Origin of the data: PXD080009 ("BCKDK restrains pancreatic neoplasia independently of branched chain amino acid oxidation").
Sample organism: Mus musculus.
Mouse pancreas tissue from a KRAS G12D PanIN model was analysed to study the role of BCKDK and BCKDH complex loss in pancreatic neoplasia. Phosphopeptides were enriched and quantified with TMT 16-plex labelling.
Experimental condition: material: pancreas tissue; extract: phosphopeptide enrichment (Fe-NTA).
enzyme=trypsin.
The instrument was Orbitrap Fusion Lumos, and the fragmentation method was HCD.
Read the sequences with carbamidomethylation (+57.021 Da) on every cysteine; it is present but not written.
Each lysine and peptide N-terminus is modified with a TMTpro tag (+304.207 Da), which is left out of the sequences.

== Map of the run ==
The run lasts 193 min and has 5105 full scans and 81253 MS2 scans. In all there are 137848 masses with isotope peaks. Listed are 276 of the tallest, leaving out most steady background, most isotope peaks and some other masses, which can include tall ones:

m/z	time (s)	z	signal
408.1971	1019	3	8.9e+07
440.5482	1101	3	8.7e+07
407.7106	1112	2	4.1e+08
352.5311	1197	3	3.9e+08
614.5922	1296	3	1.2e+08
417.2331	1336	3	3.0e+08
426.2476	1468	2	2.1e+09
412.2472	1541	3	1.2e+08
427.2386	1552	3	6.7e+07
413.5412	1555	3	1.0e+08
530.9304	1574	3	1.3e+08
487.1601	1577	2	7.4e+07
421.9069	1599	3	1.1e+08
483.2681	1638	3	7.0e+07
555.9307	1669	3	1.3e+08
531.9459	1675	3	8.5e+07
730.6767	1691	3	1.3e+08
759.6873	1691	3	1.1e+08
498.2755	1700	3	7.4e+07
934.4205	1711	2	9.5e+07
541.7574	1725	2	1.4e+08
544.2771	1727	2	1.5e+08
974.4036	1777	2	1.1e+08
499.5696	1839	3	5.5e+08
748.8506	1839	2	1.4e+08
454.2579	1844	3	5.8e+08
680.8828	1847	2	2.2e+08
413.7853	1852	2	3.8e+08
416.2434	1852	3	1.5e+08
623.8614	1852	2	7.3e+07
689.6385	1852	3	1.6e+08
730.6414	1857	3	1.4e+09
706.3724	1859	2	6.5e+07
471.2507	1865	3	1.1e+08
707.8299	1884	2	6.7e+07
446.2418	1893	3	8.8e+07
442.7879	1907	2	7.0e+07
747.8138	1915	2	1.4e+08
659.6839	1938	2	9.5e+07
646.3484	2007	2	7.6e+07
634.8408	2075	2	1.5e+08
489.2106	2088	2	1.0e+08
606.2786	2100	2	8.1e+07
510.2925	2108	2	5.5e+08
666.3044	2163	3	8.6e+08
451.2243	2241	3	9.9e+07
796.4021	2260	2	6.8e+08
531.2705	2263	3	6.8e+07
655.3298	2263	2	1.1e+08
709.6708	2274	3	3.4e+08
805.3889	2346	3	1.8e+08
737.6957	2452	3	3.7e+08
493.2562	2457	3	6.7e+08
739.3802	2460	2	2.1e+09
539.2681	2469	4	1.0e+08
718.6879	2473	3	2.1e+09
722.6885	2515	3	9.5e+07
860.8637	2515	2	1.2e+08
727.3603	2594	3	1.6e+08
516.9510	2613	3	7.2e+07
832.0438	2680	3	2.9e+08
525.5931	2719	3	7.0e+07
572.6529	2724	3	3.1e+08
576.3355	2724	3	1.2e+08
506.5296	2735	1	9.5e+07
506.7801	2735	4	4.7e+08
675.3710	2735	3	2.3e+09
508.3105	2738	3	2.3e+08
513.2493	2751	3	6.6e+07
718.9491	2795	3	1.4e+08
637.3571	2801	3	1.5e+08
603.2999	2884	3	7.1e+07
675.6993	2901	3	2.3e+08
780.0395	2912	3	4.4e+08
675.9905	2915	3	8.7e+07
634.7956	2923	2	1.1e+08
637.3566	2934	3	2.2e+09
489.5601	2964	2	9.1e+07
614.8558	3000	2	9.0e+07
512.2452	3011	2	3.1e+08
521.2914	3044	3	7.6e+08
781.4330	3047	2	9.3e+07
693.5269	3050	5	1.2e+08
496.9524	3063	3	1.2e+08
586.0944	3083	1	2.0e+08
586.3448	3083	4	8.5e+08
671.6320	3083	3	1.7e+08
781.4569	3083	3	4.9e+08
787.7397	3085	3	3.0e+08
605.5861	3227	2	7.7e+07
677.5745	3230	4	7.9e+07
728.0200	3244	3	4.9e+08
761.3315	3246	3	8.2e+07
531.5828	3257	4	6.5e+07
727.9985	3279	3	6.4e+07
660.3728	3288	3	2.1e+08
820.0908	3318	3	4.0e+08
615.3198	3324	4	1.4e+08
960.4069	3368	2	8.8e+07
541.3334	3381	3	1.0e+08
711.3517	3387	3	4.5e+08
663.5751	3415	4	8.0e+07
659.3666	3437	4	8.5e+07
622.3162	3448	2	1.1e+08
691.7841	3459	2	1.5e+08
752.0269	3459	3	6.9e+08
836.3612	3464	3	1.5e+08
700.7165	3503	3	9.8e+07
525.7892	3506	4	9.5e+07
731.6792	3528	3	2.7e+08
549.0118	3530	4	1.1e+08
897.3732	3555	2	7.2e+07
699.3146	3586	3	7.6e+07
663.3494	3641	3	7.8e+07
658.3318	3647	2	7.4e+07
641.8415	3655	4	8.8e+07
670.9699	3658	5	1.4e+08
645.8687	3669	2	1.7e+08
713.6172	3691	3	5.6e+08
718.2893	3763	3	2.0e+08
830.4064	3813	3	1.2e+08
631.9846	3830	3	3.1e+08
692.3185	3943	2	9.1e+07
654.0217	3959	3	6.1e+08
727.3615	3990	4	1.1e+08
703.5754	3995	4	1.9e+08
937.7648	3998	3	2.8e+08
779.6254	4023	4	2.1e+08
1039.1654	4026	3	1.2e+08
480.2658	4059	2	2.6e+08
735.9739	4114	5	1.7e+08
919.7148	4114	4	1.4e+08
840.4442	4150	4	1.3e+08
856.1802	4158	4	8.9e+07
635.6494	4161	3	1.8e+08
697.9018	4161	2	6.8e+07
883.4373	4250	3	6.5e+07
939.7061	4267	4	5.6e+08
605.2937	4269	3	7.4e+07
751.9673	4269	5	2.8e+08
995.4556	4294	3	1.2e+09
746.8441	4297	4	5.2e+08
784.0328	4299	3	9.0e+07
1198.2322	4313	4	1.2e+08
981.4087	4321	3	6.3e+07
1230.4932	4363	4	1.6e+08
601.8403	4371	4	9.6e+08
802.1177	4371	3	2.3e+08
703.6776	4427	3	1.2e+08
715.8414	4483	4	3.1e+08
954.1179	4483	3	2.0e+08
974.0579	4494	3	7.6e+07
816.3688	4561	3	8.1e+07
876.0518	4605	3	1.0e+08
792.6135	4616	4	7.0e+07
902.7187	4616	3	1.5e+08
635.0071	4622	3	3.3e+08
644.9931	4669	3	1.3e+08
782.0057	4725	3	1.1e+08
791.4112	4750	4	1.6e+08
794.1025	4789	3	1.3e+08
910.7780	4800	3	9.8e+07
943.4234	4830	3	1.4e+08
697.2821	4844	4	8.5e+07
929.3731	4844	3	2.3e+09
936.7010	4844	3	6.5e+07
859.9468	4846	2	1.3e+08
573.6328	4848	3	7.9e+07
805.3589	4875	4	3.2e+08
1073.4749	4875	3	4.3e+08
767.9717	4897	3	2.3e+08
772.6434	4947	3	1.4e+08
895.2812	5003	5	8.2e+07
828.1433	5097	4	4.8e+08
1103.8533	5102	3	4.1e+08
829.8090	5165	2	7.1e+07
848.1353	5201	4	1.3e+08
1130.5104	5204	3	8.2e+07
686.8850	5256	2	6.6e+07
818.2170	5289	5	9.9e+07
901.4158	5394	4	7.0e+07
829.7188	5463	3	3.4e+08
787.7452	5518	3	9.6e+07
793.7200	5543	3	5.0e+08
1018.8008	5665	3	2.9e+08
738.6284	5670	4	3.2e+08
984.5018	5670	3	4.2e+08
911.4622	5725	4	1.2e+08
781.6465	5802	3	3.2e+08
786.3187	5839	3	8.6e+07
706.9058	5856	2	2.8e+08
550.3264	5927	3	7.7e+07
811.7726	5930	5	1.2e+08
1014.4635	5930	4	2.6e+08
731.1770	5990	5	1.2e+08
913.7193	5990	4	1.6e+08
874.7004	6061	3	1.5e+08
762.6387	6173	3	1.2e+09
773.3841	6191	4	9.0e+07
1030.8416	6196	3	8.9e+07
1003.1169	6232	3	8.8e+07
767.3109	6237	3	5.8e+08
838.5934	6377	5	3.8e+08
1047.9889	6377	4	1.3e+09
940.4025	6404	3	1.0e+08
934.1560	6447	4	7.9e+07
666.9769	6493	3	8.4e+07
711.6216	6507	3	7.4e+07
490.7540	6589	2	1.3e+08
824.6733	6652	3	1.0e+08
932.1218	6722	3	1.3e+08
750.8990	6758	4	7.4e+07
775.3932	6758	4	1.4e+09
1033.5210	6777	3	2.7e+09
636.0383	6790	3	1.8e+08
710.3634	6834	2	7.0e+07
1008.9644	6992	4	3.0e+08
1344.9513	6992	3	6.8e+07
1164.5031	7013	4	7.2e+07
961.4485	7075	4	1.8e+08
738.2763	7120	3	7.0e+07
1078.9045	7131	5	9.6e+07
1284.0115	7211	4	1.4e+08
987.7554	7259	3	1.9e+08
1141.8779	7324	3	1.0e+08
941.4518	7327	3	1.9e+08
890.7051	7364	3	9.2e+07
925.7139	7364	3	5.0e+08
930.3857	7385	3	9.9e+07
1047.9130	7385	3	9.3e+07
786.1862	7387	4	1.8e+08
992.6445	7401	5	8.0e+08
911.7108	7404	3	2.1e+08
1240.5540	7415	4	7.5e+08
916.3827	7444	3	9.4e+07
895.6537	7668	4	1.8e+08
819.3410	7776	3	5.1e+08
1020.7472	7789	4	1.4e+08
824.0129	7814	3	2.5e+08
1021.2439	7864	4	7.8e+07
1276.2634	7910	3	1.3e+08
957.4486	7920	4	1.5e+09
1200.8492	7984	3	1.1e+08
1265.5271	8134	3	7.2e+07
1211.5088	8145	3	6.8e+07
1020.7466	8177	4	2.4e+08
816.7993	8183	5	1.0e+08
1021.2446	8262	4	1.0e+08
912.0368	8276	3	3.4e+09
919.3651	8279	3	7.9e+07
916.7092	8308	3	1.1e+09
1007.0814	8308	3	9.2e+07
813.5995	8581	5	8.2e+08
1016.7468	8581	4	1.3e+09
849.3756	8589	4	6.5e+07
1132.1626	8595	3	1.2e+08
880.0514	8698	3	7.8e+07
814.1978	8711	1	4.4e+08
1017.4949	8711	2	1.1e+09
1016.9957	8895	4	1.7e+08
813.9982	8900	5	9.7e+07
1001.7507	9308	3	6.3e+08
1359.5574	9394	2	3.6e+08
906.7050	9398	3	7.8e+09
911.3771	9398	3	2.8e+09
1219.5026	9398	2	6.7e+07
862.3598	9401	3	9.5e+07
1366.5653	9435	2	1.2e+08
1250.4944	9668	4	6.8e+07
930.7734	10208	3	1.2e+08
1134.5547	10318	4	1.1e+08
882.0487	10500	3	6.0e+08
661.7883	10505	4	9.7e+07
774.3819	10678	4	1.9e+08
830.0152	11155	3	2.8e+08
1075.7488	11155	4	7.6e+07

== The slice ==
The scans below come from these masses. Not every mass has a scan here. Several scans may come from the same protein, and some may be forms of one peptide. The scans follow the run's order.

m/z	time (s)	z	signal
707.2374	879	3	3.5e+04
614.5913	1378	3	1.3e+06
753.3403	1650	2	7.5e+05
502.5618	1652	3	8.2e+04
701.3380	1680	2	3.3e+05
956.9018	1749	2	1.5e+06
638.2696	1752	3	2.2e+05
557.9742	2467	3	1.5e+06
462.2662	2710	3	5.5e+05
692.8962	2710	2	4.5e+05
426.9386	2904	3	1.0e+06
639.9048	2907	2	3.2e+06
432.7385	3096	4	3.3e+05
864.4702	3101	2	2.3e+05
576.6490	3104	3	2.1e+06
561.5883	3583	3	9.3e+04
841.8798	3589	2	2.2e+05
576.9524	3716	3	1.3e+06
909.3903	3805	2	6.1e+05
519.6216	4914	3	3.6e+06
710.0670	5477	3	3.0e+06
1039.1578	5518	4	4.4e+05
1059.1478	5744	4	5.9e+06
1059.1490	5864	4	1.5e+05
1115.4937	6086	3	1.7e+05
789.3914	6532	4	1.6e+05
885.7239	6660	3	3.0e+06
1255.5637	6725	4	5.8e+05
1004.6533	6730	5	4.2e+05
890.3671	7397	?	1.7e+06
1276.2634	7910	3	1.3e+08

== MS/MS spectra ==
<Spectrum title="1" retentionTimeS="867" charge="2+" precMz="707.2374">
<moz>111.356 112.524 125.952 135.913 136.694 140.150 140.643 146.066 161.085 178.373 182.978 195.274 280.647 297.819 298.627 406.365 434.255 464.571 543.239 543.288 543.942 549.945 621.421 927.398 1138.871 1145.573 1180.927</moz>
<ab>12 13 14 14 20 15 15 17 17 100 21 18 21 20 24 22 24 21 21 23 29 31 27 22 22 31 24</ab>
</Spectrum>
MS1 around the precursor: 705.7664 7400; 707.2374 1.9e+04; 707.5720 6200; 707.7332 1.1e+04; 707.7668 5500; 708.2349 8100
Matched peaks: nothing assigned
Best candidate: unassigned

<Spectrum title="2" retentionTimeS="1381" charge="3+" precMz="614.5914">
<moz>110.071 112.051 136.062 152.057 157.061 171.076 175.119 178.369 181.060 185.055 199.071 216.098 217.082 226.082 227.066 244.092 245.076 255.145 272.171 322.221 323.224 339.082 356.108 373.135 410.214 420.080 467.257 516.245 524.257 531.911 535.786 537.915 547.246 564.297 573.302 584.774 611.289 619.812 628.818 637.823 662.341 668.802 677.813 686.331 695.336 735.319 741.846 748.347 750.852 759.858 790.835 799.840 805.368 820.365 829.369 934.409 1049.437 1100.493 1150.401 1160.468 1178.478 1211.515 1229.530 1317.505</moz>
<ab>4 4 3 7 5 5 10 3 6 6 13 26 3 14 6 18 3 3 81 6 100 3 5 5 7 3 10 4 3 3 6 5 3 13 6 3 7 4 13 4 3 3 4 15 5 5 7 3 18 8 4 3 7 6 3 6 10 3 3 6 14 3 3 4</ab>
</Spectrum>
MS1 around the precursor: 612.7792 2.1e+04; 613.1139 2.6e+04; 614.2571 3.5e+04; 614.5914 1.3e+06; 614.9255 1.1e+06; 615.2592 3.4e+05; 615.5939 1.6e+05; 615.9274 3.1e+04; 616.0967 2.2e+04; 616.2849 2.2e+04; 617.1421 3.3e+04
Matched peaks: nothing assigned
Best candidate: unassigned

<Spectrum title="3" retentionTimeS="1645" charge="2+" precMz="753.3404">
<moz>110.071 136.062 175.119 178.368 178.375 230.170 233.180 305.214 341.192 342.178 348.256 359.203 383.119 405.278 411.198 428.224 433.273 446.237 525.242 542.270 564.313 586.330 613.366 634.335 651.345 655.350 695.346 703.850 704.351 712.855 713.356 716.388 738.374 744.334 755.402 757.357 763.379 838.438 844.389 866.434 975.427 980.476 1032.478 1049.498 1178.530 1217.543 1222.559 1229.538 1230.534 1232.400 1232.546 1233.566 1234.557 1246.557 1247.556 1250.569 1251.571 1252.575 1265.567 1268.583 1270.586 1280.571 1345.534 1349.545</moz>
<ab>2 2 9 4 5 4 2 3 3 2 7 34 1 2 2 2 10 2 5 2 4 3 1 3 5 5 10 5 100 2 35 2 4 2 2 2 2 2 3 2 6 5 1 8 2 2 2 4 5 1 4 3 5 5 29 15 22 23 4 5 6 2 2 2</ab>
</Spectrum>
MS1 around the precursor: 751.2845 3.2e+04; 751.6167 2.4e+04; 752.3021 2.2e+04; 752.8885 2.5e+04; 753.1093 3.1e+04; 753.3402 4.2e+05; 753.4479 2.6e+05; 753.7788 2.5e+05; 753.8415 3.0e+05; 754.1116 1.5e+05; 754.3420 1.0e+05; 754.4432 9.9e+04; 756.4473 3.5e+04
Matched peaks: 175.119 [y1] | 359.203 [y3] | 433.273 [b1] | 564.313 [b2] | 651.345 [b3] | 738.374 [b4] | 866.434 [b5] | 980.476 [b6] | 341.192 [y3-H2O] | 342.178 [y3-NH3] | 428.224 [y4-H3PO4] | 542.270 [y5-H3PO4] | 757.357 [y7-H3PO4] | 844.389 [y8-H3PO4] | 975.427 [y9-H3PO4] | 1049.498 [b7-H3PO4] | 405.278 [a1] | 838.438 [a5] | 704.351 [precursor-H3PO4^2] | 744.334 [precursor-H2O^2] | 305.214 [cleaved tag]
Best candidate: QMSSQNS[Phospho]PSR (confident)

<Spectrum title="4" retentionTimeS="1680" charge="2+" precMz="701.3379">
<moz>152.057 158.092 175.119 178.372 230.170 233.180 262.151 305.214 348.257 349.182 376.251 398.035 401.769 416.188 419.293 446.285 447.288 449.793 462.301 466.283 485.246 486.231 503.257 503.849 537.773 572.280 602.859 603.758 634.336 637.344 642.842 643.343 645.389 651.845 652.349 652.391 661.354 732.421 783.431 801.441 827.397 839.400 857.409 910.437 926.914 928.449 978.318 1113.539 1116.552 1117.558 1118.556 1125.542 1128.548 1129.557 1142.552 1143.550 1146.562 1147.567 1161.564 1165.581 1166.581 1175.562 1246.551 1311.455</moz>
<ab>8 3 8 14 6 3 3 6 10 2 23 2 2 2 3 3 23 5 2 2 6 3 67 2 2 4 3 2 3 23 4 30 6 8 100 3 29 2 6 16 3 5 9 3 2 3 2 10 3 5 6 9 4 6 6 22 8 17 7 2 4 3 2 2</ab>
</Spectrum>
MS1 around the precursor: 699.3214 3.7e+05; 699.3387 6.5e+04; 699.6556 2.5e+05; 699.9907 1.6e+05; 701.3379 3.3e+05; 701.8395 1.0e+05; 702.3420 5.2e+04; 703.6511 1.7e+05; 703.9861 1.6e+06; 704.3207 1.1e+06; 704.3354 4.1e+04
Matched peaks: 175.119 [y1] | 262.151 [y2] | 349.182 [y3] | 503.257 [y5] | 376.251 [b1] | 447.288 [b2] | 645.389 [b4] | 732.421 [b5] | 158.092 [y1-NH3] | 485.246 [y5-H2O] | 486.231 [y5-NH3] | 572.280 [y6-H3PO4] | 857.409 [y9-H3PO4] | 928.449 [y10-H3PO4] | 801.441 [b6-H3PO4] | 348.257 [a1] | 419.293 [a2] | 652.349 [precursor-H3PO4^2] | 305.214 [cleaved tag]
Best candidate: AAPTSS[Phospho]PGSSR (confident)

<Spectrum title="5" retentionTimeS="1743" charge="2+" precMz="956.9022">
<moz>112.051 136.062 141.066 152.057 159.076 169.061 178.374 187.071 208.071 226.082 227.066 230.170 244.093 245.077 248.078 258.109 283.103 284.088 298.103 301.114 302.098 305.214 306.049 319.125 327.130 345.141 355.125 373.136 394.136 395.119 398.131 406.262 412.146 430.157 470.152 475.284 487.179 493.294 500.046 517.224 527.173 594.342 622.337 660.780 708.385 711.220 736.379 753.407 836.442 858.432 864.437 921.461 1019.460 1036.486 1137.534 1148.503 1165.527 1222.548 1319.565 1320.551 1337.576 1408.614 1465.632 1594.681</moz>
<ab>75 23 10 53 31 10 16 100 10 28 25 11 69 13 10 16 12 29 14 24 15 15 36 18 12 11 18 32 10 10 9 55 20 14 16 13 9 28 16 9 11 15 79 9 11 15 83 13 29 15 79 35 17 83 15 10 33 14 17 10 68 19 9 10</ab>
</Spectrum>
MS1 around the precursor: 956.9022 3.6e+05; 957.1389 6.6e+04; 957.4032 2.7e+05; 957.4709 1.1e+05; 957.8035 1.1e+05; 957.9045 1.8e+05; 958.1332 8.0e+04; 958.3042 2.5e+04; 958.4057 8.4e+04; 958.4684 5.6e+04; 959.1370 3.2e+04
Matched peaks: 319.125 [y3] | 406.262 [b1] | 493.294 [b2] | 622.337 [b3] | 736.379 [b4] | 864.437 [b5] | 921.461 [b6] | 1036.486 [b7] | 1165.527 [b8] | 1222.548 [b9] | 1337.576 [b10] | 1408.614 [b11] | 1465.632 [b12] | 1594.681 [b13] | 244.093 [y2-H2O] | 245.077 [y2-NH3] | 301.114 [y3-H2O] | 302.098 [y3-NH3] | 430.157 [y4-H2O] | 487.179 [y5-H2O] | 475.284 [b2-H2O] | 1019.460 [b7-NH3] | 1148.503 [b8-NH3] | 1319.565 [b10-H2O] | 1320.551 [b10-NH3] | 594.342 [a3] | 708.385 [a4] | 836.442 [a5] | 1137.534 [a8] | 159.076 [int(EG-CO)] | 169.061 [int(EG-H2O)] | 187.071 [int(EG)] | 258.109 [int(AGE)] | 373.136 [int(EGDA)] | 305.214 [cleaved tag]
Best candidate: TSENQGDEGDAGEGEN (confident)

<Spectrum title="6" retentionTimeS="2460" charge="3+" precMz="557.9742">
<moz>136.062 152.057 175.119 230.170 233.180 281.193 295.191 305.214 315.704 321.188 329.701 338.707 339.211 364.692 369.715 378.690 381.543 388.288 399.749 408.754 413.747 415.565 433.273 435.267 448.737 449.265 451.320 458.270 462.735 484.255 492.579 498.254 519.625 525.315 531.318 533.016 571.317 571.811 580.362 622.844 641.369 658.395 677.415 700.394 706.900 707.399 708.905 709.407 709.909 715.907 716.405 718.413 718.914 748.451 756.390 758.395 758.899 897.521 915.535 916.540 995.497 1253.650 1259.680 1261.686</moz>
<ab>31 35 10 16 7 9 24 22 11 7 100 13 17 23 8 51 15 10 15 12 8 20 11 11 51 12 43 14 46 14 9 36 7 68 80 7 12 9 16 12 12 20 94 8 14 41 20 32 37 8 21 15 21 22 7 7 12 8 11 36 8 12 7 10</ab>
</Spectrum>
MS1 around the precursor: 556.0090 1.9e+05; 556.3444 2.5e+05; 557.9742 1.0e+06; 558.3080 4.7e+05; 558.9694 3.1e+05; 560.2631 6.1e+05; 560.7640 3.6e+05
Matched peaks: 451.320 [y1] | 580.362 [y2] | 677.415 [y3] | 339.211 [y3^2] | 748.451 [y4] | 916.540 [y6] | 433.273 [b1] | 295.191 [b2^2] | 378.690 [b3^2] | 462.735 [b5^2] | 995.497 [b6] | 498.254 [b6^2] | 658.395 [b3-H3PO4] | 329.701 [b3-H3PO4^2] | 413.747 [b5-H3PO4^2] | 897.521 [b6-H3PO4] | 449.265 [b6-H3PO4^2] | 525.315 [precursor-H3PO4^3] | 305.214 [cleaved tag]
Best candidate: QRS[Phospho]PAAPEK (confident)

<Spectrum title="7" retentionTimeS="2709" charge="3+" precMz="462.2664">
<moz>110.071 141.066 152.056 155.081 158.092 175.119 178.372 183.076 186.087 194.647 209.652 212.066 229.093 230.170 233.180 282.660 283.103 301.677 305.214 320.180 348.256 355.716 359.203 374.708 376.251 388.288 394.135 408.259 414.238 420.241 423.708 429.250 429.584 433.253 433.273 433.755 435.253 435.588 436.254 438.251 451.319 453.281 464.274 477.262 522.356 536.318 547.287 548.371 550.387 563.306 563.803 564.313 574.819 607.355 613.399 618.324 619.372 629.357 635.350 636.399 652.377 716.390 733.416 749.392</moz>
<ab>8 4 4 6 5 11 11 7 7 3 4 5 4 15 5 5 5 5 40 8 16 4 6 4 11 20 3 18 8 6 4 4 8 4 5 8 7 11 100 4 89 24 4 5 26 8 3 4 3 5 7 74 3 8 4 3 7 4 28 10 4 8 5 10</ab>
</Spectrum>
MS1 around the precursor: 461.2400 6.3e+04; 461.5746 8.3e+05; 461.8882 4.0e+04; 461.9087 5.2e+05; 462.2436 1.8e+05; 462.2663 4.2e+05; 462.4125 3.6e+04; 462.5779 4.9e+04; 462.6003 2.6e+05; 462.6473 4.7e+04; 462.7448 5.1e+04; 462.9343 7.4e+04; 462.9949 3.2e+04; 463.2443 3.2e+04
Matched peaks: 451.319 [y1] | 522.356 [y2] | 636.399 [y3] | 436.254 [b1] | 564.313 [b2] | 635.350 [b3] | 749.392 [b4] | 619.372 [y3-NH3] | 733.416 [y4-NH3] | 547.287 [b2-NH3] | 618.324 [b3-NH3] | 408.259 [a1] | 536.318 [a2] | 607.355 [a3] | 158.092 [int(AN-CO)] | 186.087 [int(AN)] | 229.093 [int(NN)] | 305.214 [cleaved tag]
Best candidate: MQANNAK (confident)

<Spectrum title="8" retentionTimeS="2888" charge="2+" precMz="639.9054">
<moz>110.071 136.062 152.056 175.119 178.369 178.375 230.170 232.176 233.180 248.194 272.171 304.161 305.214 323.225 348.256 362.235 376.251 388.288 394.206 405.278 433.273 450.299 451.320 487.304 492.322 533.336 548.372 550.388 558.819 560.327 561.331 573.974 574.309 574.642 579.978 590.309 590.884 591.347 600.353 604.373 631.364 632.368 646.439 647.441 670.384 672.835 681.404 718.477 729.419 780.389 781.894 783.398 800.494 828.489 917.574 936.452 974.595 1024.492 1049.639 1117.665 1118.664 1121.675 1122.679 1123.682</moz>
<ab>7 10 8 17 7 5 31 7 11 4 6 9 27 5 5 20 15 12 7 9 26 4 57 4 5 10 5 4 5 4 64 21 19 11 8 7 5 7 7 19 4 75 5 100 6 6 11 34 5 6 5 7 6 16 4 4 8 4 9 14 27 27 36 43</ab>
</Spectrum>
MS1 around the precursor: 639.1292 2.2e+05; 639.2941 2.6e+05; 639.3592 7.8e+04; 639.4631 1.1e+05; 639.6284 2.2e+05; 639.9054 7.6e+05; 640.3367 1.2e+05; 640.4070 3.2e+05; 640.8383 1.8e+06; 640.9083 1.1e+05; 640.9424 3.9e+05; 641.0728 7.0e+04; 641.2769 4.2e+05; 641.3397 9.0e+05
Matched peaks: 451.320 [y1] | 550.388 [y2] | 647.441 [y3] | 718.477 [y4] | 917.574 [y6] | 362.235 [b1] | 433.273 [b2] | 561.331 [b3] | 632.368 [b4] | 729.419 [b5] | 828.489 [b6] | 405.278 [a2] | 533.336 [a3] | 604.373 [a4] | 800.494 [a6] | 305.214 [cleaved tag]
Best candidate: GAQAPVK (confident)

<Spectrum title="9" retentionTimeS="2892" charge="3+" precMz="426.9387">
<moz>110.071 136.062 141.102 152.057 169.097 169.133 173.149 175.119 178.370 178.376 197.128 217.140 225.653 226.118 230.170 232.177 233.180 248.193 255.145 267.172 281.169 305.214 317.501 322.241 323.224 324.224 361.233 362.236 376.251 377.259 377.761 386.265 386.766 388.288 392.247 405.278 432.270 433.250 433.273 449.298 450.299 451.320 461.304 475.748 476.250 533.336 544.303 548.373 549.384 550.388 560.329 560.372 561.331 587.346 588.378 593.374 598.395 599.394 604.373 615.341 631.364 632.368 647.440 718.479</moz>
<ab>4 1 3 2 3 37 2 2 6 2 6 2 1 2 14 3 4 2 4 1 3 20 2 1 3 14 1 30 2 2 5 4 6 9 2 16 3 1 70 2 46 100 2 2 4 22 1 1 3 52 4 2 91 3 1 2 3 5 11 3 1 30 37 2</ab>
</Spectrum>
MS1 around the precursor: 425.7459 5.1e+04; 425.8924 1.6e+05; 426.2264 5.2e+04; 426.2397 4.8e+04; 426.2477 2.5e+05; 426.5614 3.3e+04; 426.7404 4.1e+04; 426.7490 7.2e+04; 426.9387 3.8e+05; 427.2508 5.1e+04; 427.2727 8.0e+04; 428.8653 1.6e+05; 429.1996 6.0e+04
The same neutral mass as scan 8, at another charge and at about the same time. Recurring here: scan 8's b1, b2, b3, b4, y1, y2, y3 and y4.
Matched peaks: 451.320 [y1] | 550.388 [y2] | 647.440 [y3] | 324.224 [y3^2] | 718.479 [y4] | 362.236 [b1] | 433.273 [b2] | 561.331 [b3] | 632.368 [b4] | 544.303 [b3-NH3] | 615.341 [b4-NH3] | 405.278 [a2] | 533.336 [a3] | 604.373 [a4] | 141.102 [int(AP-CO)] | 169.097 [int(AP)] | 169.133 [int(PV-CO)] | 197.128 [int(PV)] | 305.214 [cleaved tag]
Best candidate: GAQAPVK (confident)

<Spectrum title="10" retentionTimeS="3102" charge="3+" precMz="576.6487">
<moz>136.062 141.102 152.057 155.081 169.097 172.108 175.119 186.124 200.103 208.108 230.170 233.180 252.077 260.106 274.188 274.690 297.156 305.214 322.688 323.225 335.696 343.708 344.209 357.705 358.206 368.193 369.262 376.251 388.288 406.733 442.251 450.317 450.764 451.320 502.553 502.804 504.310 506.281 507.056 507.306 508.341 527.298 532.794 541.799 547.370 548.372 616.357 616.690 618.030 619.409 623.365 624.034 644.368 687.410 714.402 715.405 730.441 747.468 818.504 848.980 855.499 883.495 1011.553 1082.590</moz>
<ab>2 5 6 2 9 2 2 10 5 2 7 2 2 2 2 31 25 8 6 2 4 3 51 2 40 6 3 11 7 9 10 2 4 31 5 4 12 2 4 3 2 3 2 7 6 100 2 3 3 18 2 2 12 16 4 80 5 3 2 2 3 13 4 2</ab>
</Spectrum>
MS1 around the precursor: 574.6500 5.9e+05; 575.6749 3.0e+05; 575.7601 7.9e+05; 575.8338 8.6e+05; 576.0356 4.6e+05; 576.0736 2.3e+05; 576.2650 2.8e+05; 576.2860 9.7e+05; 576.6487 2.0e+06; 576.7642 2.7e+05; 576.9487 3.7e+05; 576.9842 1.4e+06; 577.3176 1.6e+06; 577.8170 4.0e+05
Matched peaks: 451.320 [y1] | 548.372 [y2] | 274.690 [y2^2] | 619.409 [y3] | 747.468 [y4] | 818.504 [y5] | 376.251 [b1] | 504.310 [b2] | 730.441 [y4-NH3] | 644.368 [b4-H3PO4] | 715.405 [b5-H3PO4] | 883.495 [b7-H3PO4] | 1011.553 [b8-H3PO4] | 1082.590 [b9-H3PO4] | 141.102 [int(AP-CO)] | 169.097 [int(AP)] | 172.108 [int(QA-CO)] | 200.103 [int(QA)] | 297.156 [int(PAQ)] | 368.193 [int(APAQ)] | 305.214 [cleaved tag]
Best candidate: AQAS[Phospho]APAQAPK (confident)

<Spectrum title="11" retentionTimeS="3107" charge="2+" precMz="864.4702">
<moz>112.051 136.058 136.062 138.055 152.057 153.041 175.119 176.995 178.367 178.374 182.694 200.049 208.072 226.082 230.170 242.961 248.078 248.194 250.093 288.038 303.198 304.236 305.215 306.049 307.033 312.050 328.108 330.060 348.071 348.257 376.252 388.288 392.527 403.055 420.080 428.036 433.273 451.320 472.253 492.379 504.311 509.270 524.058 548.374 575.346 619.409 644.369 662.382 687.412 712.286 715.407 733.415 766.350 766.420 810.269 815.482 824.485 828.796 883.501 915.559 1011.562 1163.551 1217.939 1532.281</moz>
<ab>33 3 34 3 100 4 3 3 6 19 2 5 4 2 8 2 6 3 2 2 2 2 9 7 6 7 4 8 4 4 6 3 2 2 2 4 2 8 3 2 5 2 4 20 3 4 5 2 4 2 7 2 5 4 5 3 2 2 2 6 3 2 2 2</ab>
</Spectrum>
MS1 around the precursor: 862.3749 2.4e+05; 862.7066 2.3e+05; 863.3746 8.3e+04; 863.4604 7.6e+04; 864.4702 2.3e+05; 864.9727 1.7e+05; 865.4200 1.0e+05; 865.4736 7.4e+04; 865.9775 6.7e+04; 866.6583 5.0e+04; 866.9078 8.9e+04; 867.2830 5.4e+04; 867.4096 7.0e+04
Same neutral mass as scan 10, in a different charge state and at about the same time. Recurring here: that scan's b1, b2, y1, y2 and y3.
Matched peaks: 451.320 [y1] | 548.374 [y2] | 619.409 [y3] | 915.559 [y6] | 376.252 [b1] | 504.311 [b2] | 575.346 [b3] | 644.369 [b4-H3PO4] | 715.407 [b5-H3PO4] | 883.501 [b7-H3PO4] | 1011.562 [b8-H3PO4] | 1163.551 [b9-NH3] | 348.257 [a1] | 815.482 [precursor-H3PO4^2] | 305.215 [cleaved tag]
Best candidate: AQAS[Phospho]APAQAPK (confident)

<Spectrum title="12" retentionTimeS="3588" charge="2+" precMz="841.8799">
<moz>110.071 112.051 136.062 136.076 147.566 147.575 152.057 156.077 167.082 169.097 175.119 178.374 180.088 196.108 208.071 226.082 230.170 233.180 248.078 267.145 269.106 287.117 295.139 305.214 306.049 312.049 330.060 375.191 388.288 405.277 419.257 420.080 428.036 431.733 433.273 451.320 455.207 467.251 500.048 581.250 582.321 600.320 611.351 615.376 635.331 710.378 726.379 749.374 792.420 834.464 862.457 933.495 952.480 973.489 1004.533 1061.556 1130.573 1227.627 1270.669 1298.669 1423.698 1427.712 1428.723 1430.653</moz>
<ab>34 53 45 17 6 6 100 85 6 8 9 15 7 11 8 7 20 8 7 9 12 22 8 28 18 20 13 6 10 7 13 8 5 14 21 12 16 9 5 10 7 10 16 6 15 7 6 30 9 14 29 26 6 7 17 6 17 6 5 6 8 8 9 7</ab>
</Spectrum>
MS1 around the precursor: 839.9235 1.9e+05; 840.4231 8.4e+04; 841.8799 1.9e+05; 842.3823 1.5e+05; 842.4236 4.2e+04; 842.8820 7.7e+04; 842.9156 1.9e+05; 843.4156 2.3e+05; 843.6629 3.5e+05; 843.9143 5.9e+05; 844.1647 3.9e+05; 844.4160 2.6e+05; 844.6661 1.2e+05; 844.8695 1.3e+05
Matched peaks: 156.077 [y1] | 287.117 [y2] | 455.207 [y4] | 635.331 [b3] | 749.374 [b5] | 862.457 [b6] | 933.495 [b7] | 1004.533 [b8] | 1061.556 [b9] | 269.106 [y2-H2O] | 581.250 [y6-H3PO4] | 1130.573 [b10-H3PO4] | 1227.627 [b11-H3PO4] | 1298.669 [b12-H3PO4] | 834.464 [a6] | 110.071 [imm. H] | 305.214 [cleaved tag]
Best candidate: TNDGGLAAGS[Phospho]PAMH (confident)

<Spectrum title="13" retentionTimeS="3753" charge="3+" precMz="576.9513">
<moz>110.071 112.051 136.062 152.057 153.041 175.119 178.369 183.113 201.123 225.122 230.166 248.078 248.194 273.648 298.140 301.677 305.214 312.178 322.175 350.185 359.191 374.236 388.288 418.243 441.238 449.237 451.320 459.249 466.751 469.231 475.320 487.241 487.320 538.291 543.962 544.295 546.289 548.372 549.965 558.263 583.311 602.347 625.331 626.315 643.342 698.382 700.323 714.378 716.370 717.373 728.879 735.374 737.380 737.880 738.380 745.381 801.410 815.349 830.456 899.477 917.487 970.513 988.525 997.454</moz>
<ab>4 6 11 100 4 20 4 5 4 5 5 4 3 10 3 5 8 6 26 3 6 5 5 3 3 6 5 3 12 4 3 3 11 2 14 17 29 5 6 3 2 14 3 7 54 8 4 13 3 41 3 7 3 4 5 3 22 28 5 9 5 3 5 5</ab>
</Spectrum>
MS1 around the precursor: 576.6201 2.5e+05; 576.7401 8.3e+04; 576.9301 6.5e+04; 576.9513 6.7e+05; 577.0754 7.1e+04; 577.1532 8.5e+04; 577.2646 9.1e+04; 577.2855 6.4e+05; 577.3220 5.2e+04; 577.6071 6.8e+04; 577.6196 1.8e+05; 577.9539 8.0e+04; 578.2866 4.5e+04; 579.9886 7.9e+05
Matched peaks: 175.119 [y1] | 312.178 [y2] | 449.237 [y3] | 225.122 [y3^2] | 546.289 [y4] | 273.648 [y4^2] | 643.342 [y5] | 322.175 [y5^2] | 714.378 [y6] | 801.410 [y7] | 700.323 [b3] | 815.349 [b4] | 626.315 [y5-NH3] | 487.320 [b2-H3PO4] | 602.347 [b3-H3PO4] | 717.373 [b4-H3PO4] | 830.456 [b5-H3PO4] | 917.487 [b6-H3PO4] | 997.454 [b6-H2O] | 988.525 [b7-H3PO4] | 728.879 [b11-H3PO4^2] | 544.295 [precursor-H3PO4^3] | 183.113 [int(LS-H2O)] | 201.123 [int(LS)] | 469.231 [int(PPHH)] | 110.071 [imm. H] | 305.214 [cleaved tag]
Best candidate: S[Phospho]LDDLSAPPHHR (confident)

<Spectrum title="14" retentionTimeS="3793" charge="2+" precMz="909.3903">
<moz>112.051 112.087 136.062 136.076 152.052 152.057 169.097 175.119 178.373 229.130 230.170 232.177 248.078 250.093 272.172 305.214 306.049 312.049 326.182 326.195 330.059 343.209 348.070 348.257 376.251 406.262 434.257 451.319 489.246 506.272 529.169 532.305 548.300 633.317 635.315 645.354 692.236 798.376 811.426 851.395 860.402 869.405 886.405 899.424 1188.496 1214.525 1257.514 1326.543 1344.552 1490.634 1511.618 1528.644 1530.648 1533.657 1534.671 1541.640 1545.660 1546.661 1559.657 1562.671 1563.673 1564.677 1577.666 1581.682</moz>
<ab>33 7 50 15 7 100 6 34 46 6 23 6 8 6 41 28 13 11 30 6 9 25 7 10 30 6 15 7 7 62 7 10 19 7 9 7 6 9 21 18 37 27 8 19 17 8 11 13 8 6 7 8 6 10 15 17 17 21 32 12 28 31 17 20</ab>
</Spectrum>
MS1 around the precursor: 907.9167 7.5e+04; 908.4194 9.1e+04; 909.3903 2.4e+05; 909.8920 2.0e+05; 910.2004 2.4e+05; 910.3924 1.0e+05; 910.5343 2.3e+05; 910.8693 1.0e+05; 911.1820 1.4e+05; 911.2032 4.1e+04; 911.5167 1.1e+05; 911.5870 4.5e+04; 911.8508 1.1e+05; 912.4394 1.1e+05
Matched peaks: 175.119 [y1] | 343.209 [y3] | 506.272 [y4] | 635.315 [y5] | 798.376 [y6] | 899.424 [y7] | 1188.496 [y9] | 376.251 [b1] | 229.130 [y2-NH3] | 326.182 [y3-NH3] | 489.246 [y4-NH3] | 1257.514 [y10-H3PO4] | 1344.552 [y11-H3PO4] | 532.305 [b3-H3PO4] | 1214.525 [b8-H3PO4] | 348.257 [a1] | 860.402 [precursor-H3PO4^2] | 112.087 [imm. R-NH3] | 136.076 [imm. Y] | 305.214 [cleaved tag]
Best candidate: ASS[Phospho]CETYEYPAR (probable); alternatively AS[Phospho]SCETYEYPAR (unlikely)

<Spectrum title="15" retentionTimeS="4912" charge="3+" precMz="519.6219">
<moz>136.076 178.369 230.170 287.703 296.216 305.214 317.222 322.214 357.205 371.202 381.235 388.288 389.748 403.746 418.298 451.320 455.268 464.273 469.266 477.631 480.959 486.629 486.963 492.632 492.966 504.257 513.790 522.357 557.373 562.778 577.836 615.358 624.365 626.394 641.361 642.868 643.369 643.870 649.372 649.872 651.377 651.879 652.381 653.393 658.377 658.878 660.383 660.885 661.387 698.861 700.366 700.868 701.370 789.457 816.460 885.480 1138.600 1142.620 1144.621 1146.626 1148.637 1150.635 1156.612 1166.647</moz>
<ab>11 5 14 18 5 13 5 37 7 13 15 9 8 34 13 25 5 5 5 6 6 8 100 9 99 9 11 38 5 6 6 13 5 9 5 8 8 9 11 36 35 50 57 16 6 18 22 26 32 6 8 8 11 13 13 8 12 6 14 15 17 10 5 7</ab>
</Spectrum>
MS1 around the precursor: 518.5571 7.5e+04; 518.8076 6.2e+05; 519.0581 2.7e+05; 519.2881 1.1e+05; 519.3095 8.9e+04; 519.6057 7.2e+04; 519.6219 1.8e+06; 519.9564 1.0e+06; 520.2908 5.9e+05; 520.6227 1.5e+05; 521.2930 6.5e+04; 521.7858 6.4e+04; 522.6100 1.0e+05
Matched peaks: 451.320 [y1] | 522.357 [y2] | 653.393 [y3] | 816.460 [y4] | 418.298 [b1] | 287.703 [b2^2] | 371.202 [b3^2] | 885.480 [y5-H3PO4] | 557.373 [b2-NH3] | 322.214 [b3-H3PO4^2] | 403.746 [b4-H3PO4^2] | 469.266 [b5-H3PO4^2] | 486.963 [precursor-H3PO4^3] | 136.076 [imm. Y] | 305.214 [cleaved tag]
Best candidate: IRS[Phospho]YMAK (confident)

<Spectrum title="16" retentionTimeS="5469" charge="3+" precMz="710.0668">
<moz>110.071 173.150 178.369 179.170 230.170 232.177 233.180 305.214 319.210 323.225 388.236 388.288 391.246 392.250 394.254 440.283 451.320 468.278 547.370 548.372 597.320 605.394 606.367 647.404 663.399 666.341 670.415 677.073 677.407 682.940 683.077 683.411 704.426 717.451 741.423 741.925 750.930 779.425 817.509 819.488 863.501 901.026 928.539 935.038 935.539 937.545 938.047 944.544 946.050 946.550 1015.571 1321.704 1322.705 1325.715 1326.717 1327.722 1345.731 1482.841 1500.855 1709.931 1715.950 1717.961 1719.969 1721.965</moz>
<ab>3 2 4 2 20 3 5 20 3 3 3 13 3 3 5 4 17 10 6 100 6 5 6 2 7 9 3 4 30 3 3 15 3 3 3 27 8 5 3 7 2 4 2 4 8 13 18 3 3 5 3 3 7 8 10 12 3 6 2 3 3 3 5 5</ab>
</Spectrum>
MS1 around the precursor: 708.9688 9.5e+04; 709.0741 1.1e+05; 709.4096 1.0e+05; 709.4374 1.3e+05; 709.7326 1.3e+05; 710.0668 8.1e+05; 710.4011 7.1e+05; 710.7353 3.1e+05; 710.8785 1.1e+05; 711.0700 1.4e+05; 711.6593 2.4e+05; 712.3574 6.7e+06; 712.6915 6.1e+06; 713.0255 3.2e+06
Matched peaks: 451.320 [y1] | 548.372 [y2] | 663.399 [y3] | 819.488 [y5] | 682.940 [y7^2] | 468.278 [b1] | 597.320 [b2] | 717.451 [y8-H3PO4^2] | 666.341 [b3-H3PO4] | 779.425 [b4-H3PO4] | 606.367 [b5-H3PO4^2] | 1482.841 [b8-H3PO4] | 741.925 [b8-H3PO4^2] | 440.283 [a1] | 677.407 [precursor-H3PO4^3] | 704.426 [int(KGVD)] | 305.214 [cleaved tag]
Best candidate: YES[Phospho]LKGVDPK (confident)

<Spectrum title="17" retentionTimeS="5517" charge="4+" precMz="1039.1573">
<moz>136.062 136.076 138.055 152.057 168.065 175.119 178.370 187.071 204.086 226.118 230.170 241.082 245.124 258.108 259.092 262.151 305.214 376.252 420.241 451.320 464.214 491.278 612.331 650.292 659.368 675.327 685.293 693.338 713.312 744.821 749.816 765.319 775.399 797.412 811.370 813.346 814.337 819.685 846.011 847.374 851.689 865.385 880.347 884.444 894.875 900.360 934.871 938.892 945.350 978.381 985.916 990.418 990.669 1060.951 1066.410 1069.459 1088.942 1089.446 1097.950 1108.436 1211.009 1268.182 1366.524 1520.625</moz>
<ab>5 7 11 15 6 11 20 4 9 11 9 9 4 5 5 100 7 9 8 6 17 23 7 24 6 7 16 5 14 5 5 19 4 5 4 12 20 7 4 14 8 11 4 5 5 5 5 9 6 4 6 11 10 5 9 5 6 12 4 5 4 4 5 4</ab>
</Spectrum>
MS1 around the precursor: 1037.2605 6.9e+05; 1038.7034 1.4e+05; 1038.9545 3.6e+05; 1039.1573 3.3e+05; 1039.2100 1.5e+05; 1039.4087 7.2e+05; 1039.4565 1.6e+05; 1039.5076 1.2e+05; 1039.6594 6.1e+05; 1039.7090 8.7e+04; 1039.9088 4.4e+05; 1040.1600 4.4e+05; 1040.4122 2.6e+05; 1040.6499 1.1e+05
Matched peaks: 175.119 [y1] | 262.151 [y2] | 650.292 [y5] | 765.319 [y6] | 880.347 [y7] | 1066.410 [y9] | 685.293 [y11^2] | 749.816 [y12^2] | 814.337 [y13^2] | 900.360 [y15^2] | 846.011 [y22^3] | 376.252 [b1] | 491.278 [b2] | 945.350 [b6] | 245.124 [y2-NH3] | 934.871 [y16-H3PO4^2] | 1069.459 [y18-H3PO4^2] | 675.327 [b4-H3PO4] | 847.374 [b6-H3PO4] | 1520.625 [b12-H3PO4] | 187.071 [int(GE)] | 241.082 [int(EE-H2O)] | 259.092 [int(EE)] | 305.214 [cleaved tag]
Best candidate: ADS[Phospho]DGDLSENDDGAGDLRS[Phospho]GDEEFRGEDDLCDSR (possible); alternatively ADSDGDLS[Phospho]ENDDGAGDLRS[Phospho]GDEEFRGEDDLCDSR (possible)

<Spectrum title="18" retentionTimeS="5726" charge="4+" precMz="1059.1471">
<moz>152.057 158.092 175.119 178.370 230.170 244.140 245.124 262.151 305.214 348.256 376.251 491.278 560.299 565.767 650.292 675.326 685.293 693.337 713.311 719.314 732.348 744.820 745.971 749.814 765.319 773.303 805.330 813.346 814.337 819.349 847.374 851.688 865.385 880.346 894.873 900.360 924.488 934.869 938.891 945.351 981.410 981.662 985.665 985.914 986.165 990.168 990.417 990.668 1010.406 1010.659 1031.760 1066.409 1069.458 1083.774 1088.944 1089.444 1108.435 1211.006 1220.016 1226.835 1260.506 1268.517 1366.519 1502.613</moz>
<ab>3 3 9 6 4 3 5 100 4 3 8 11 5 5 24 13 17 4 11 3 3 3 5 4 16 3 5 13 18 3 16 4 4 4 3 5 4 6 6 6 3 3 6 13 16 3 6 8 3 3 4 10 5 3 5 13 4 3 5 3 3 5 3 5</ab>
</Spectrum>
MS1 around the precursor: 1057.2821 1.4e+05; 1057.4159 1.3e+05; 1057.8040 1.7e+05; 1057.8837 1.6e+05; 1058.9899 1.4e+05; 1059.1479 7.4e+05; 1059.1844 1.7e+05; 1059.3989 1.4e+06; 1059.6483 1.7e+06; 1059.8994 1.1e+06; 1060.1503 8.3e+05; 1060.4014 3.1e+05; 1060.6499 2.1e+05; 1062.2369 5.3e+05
Matched peaks: 175.119 [y1] | 262.151 [y2] | 650.292 [y5] | 765.319 [y6] | 880.346 [y7] | 1066.409 [y9] | 685.293 [y11^2] | 749.814 [y12^2] | 814.337 [y13^2] | 900.360 [y15^2] | 745.971 [y18^3] | 376.251 [b1] | 491.278 [b2] | 773.303 [b4] | 945.351 [b6] | 158.092 [y1-NH3] | 244.140 [y2-H2O] | 245.124 [y2-NH3] | 805.330 [y13-H2O^2] | 934.869 [y16-H3PO4^2] | 1069.458 [y18-H3PO4^2] | 560.299 [b3-H3PO4] | 675.326 [b4-H3PO4] | 732.348 [b5-H3PO4] | 847.374 [b6-H3PO4] | 348.256 [a1] | 305.214 [cleaved tag]
Best candidate: ADS[Phospho]DGDLS[Phospho]ENDDGAGDLRS[Phospho]GDEEFRGEDDLCDSR (confident)

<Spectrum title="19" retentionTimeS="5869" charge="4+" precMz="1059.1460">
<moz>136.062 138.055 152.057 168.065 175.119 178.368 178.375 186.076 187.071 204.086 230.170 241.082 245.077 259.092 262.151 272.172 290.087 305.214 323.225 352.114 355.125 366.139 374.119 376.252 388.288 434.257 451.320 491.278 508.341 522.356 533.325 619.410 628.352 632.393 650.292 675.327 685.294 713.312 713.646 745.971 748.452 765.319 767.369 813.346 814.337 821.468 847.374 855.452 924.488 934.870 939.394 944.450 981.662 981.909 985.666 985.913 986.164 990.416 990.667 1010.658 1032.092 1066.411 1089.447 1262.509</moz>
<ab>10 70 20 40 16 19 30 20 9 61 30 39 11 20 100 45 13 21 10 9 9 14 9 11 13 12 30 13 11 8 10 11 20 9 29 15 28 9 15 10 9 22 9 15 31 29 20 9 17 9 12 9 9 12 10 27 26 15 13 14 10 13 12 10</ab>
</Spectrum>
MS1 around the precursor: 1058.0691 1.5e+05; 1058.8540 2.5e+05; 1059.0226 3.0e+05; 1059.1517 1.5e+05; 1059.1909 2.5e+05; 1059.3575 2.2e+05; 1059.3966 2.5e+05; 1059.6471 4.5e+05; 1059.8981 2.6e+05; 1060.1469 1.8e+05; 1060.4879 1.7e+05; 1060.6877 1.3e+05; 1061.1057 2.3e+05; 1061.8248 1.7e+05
Same precursor as scan 18, but 2 min later. Recurring here: that scan's y1, y2, y5, y6, y9, y11^2, y13^2 and y18^3.
Matched peaks: 175.119 [y1] | 262.151 [y2] | 650.292 [y5] | 765.319 [y6] | 1066.411 [y9] | 685.294 [y11^2] | 814.337 [y13^2] | 745.971 [y18^3] | 376.252 [b1] | 491.278 [b2] | 934.870 [y16-H3PO4^2] | 675.327 [b4-H3PO4] | 847.374 [b6-H3PO4] | 374.119 [int(DEE)] | 305.214 [cleaved tag]
Best candidate: ADS[Phospho]DGDLS[Phospho]ENDDGAGDLRS[Phospho]GDEEFRGEDDLCDSR (probable)

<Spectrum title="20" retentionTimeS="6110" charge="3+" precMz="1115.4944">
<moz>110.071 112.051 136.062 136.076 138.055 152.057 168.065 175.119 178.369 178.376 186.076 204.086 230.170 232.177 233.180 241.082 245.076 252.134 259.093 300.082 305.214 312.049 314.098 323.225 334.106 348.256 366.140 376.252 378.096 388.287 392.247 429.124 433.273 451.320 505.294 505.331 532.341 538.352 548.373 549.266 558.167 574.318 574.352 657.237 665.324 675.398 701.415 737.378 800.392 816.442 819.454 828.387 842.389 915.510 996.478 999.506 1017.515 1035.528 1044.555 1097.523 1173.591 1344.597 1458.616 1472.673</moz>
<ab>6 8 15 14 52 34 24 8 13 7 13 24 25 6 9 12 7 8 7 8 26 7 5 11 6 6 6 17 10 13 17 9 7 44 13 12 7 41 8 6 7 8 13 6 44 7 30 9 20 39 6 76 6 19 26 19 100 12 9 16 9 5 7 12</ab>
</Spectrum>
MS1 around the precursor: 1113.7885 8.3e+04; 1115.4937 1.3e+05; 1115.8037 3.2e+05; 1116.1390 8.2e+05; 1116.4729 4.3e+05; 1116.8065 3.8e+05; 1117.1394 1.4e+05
Matched peaks: nothing assigned
Best candidate: no peptide assigned

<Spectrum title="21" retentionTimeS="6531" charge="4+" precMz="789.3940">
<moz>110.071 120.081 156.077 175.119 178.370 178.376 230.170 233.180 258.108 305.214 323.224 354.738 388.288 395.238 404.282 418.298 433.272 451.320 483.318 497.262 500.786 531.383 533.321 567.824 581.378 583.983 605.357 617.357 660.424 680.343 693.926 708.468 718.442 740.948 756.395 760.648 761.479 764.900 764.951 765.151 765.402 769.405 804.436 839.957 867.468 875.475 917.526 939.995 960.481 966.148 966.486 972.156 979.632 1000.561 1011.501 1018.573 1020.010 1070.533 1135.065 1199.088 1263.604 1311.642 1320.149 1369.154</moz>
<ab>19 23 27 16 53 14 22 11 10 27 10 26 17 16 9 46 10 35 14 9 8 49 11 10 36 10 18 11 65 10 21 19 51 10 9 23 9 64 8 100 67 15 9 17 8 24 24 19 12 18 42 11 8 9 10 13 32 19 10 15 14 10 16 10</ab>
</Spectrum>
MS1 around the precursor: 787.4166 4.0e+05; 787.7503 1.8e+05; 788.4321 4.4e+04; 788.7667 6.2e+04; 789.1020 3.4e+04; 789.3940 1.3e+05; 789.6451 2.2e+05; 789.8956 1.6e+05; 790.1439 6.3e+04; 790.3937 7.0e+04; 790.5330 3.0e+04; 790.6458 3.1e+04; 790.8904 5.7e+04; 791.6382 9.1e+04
Matched peaks: 175.119 [y1] | 708.468 [y3] | 354.738 [y3^2] | 497.262 [y9^3] | 418.298 [b1] | 531.383 [b2] | 660.424 [b3] | 917.526 [b5] | 1018.573 [b6] | 567.824 [y7-H3PO4^2] | 804.436 [y11-H3PO4^2] | 839.957 [y12-H3PO4^2] | 875.475 [y13-H3PO4^2] | 939.995 [y14-H3PO4^2] | 1020.010 [y15-H3PO4^2] | 1070.533 [y16-H3PO4^2] | 1199.088 [y18-H3PO4^2] | 1263.604 [y19-H3PO4^2] | 1320.149 [y20-H3PO4^2] | 1000.561 [b6-H2O] | 764.900 [precursor-H3PO4^4] | 305.214 [cleaved tag] | 765.151 [precursor-H3PO4^4 13C] | 765.402 [precursor-H3PO4^4 13C2]
Best candidate: LLEEQTCEAASETRS[Phospho]IEDKTR (likely); alternatively LLEEQTCEAAS[Phospho]ETRSIEDKTR (unlikely); alternatively LLEEQTCEAASET[Phospho]RSIEDKTR (unlikely)

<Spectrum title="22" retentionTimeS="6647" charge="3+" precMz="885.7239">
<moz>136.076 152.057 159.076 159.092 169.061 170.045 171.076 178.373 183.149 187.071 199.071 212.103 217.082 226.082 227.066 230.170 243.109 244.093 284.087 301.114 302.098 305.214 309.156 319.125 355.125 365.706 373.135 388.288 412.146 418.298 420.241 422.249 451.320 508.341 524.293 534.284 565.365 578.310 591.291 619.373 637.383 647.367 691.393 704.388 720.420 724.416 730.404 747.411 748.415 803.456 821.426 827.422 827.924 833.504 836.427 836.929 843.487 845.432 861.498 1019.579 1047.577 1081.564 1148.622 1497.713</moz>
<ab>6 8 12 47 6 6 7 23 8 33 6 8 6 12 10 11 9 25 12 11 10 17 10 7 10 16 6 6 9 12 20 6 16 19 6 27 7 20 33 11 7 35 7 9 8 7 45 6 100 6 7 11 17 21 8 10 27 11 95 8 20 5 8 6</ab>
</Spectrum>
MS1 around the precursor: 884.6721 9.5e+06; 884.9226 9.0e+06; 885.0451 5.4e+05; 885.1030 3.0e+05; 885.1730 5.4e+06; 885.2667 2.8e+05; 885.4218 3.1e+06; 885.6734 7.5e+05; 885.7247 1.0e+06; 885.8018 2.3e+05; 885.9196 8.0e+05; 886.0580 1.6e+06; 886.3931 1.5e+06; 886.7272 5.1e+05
Matched peaks: 319.125 [y3] | 420.241 [b1] | 534.284 [b2] | 647.367 [b3] | 748.415 [b4] | 861.498 [b5] | 1047.577 [b6] | 1148.622 [b7] | 244.093 [y2-H2O] | 301.114 [y3-H2O] | 302.098 [y3-NH3] | 730.404 [b4-H2O] | 843.487 [b5-H2O] | 619.373 [a3] | 720.420 [a4] | 833.504 [a5] | 1019.579 [a6] | 159.076 [int(EG-CO)] | 169.061 [int(EG-H2O)] | 187.071 [int(EG)] | 199.071 [int(SE-H2O)] | 217.082 [int(SE)] | 243.109 [int(NQ)] | 373.135 [int(EGDA)] | 159.092 [imm. W] | 305.214 [cleaved tag]
Best candidate: DNLTLWTSENQGDEGDAGEGEN (probable)

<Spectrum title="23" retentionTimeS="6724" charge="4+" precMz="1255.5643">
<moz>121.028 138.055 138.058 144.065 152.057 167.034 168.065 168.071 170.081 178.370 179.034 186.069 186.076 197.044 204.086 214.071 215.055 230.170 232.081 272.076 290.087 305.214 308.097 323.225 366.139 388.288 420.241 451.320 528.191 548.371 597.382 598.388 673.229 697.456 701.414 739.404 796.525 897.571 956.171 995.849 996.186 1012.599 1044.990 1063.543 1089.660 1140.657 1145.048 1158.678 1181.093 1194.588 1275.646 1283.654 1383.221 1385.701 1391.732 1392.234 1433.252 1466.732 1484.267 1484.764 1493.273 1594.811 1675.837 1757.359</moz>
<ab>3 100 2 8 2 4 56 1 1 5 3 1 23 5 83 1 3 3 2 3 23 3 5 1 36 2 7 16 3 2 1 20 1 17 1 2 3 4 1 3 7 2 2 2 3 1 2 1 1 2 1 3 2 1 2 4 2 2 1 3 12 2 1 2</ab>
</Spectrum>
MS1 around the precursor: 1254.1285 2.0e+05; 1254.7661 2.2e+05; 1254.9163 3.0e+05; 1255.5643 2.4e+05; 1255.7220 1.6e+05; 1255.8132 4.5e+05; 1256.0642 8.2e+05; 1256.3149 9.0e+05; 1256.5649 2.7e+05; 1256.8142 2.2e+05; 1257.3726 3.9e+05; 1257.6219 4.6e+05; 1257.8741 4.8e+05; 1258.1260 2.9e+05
Matched peaks: 451.320 [y1] | 598.388 [y2] | 697.456 [y3] | 796.525 [y4] | 897.571 [y5] | 1012.599 [y6] | 1140.657 [y7] | 420.241 [b1] | 739.404 [b3] | 138.055 [ox HexNAc fragment] | 144.065 [ox HexNAc fragment] | 168.065 [ox HexNAc-2H2O] | 186.076 [ox HexNAc-H2O] | 204.086 [ox HexNAc] | 290.087 [ox NeuGc-H2O] | 308.097 [ox NeuGc] | 366.139 [ox HexHexNAc] | 528.191 [ox Hex2HexNAc] | 995.849 [Y1^3] | 1063.543 [Y2^3] | 1391.732 [Y0^2] | 1493.273 [Y1^2] | 1594.811 [Y2^2] | 1675.837 [Y3^2] | 305.214 [cleaved tag] | 996.186 [Y1^3 13C] | 1392.234 [Y0^2 13C]
Best candidate: DYRPSAGN[Glycan:HexNAc4Hex5NeuGc2]NSLYQDTVVFK (probable)

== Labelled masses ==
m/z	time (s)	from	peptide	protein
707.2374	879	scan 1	not assigned	-
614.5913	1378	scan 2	not assigned	-
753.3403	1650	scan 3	QMSSQNS[Phospho]PSR	Ncoa1
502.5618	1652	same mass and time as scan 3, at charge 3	QMSSQNS[Phospho]PSR	Ncoa1
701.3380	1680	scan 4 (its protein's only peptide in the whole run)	AAPTSS[Phospho]PGSSR	Mlh1 (rests on one peptide)
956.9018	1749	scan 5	TSENQGDEGDAGEGEN	Ywhab
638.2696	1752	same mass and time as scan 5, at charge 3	TSENQGDEGDAGEGEN	Ywhab
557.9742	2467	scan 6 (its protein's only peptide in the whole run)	QRS[Phospho]PAAPEK	Engase (rests on one peptide)
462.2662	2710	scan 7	MQANNAK	Rpl29
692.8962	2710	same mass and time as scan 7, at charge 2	MQANNAK	Rpl29
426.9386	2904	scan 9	GAQAPVK	Rpl29
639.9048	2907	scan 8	GAQAPVK	Rpl29
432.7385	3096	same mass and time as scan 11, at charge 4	AQAS[Phospho]APAQAPK	Rpl29
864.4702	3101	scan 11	AQAS[Phospho]APAQAPK	Rpl29
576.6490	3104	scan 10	AQAS[Phospho]APAQAPK	Rpl29
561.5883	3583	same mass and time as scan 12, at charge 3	TNDGGLAAGS[Phospho]PAMH	Akap8
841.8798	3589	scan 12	TNDGGLAAGS[Phospho]PAMH	Akap8
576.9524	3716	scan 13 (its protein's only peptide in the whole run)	S[Phospho]LDDLSAPPHHR	Ccdc85c (rests on one peptide)
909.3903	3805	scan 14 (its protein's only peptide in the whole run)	ASS[Phospho]CETYEYPAR (site uncertain)	Gab2 (rests on one peptide)
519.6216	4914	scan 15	IRS[Phospho]YMAK	Rpl29
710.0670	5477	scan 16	YES[Phospho]LKGVDPK	Rpl29
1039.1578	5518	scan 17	ADS[Phospho]DGDLSENDDGAGDLRS[Phospho]GDEEFRGEDDLCDSR (site uncertain)	Akap8
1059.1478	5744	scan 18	ADS[Phospho]DGDLS[Phospho]ENDDGAGDLRS[Phospho]GDEEFRGEDDLCDSR	Akap8
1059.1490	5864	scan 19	ADS[Phospho]DGDLS[Phospho]ENDDGAGDLRS[Phospho]GDEEFRGEDDLCDSR	Akap8
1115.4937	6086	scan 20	not assigned	-
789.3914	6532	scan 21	LLEEQTCEAASETRS[Phospho]IEDKTR (site uncertain)	Akap8
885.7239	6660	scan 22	DNLTLWTSENQGDEGDAGEGEN	Ywhab
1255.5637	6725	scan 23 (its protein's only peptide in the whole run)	DYRPSAGN[Glycan:HexNAc4Hex5NeuGc2]NSLYQDTVVFK	Apoh (rests on one peptide)
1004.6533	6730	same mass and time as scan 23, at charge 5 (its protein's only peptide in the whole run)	DYRPSAGN[Glycan:HexNAc4Hex5NeuGc2]NSLYQDTVVFK	Apoh (rests on one peptide)
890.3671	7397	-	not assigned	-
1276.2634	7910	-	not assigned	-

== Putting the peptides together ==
- Scans 5 and 22: 2 peptides of 14-3-3 protein beta/alpha (Ywhab, Q9CQV8). These scans cover residues 225-246 of its 246 residues.
- Scans 7, 8, 9, 10, 11, 15 and 16: 5 peptides of Large ribosomal subunit protein eL29 (Rpl29, P47915). These scans cover residues 29-38, 57-63, 106-112, 135-145 and 152-158 of its 160 residues.
- Scans 12, 17, 18, 19 and 21: 3 peptides of A-kinase anchor protein 8 (Akap8, Q9DBR0). These scans cover residues 63-76, 318-351 and 620-640 of its 687 residues.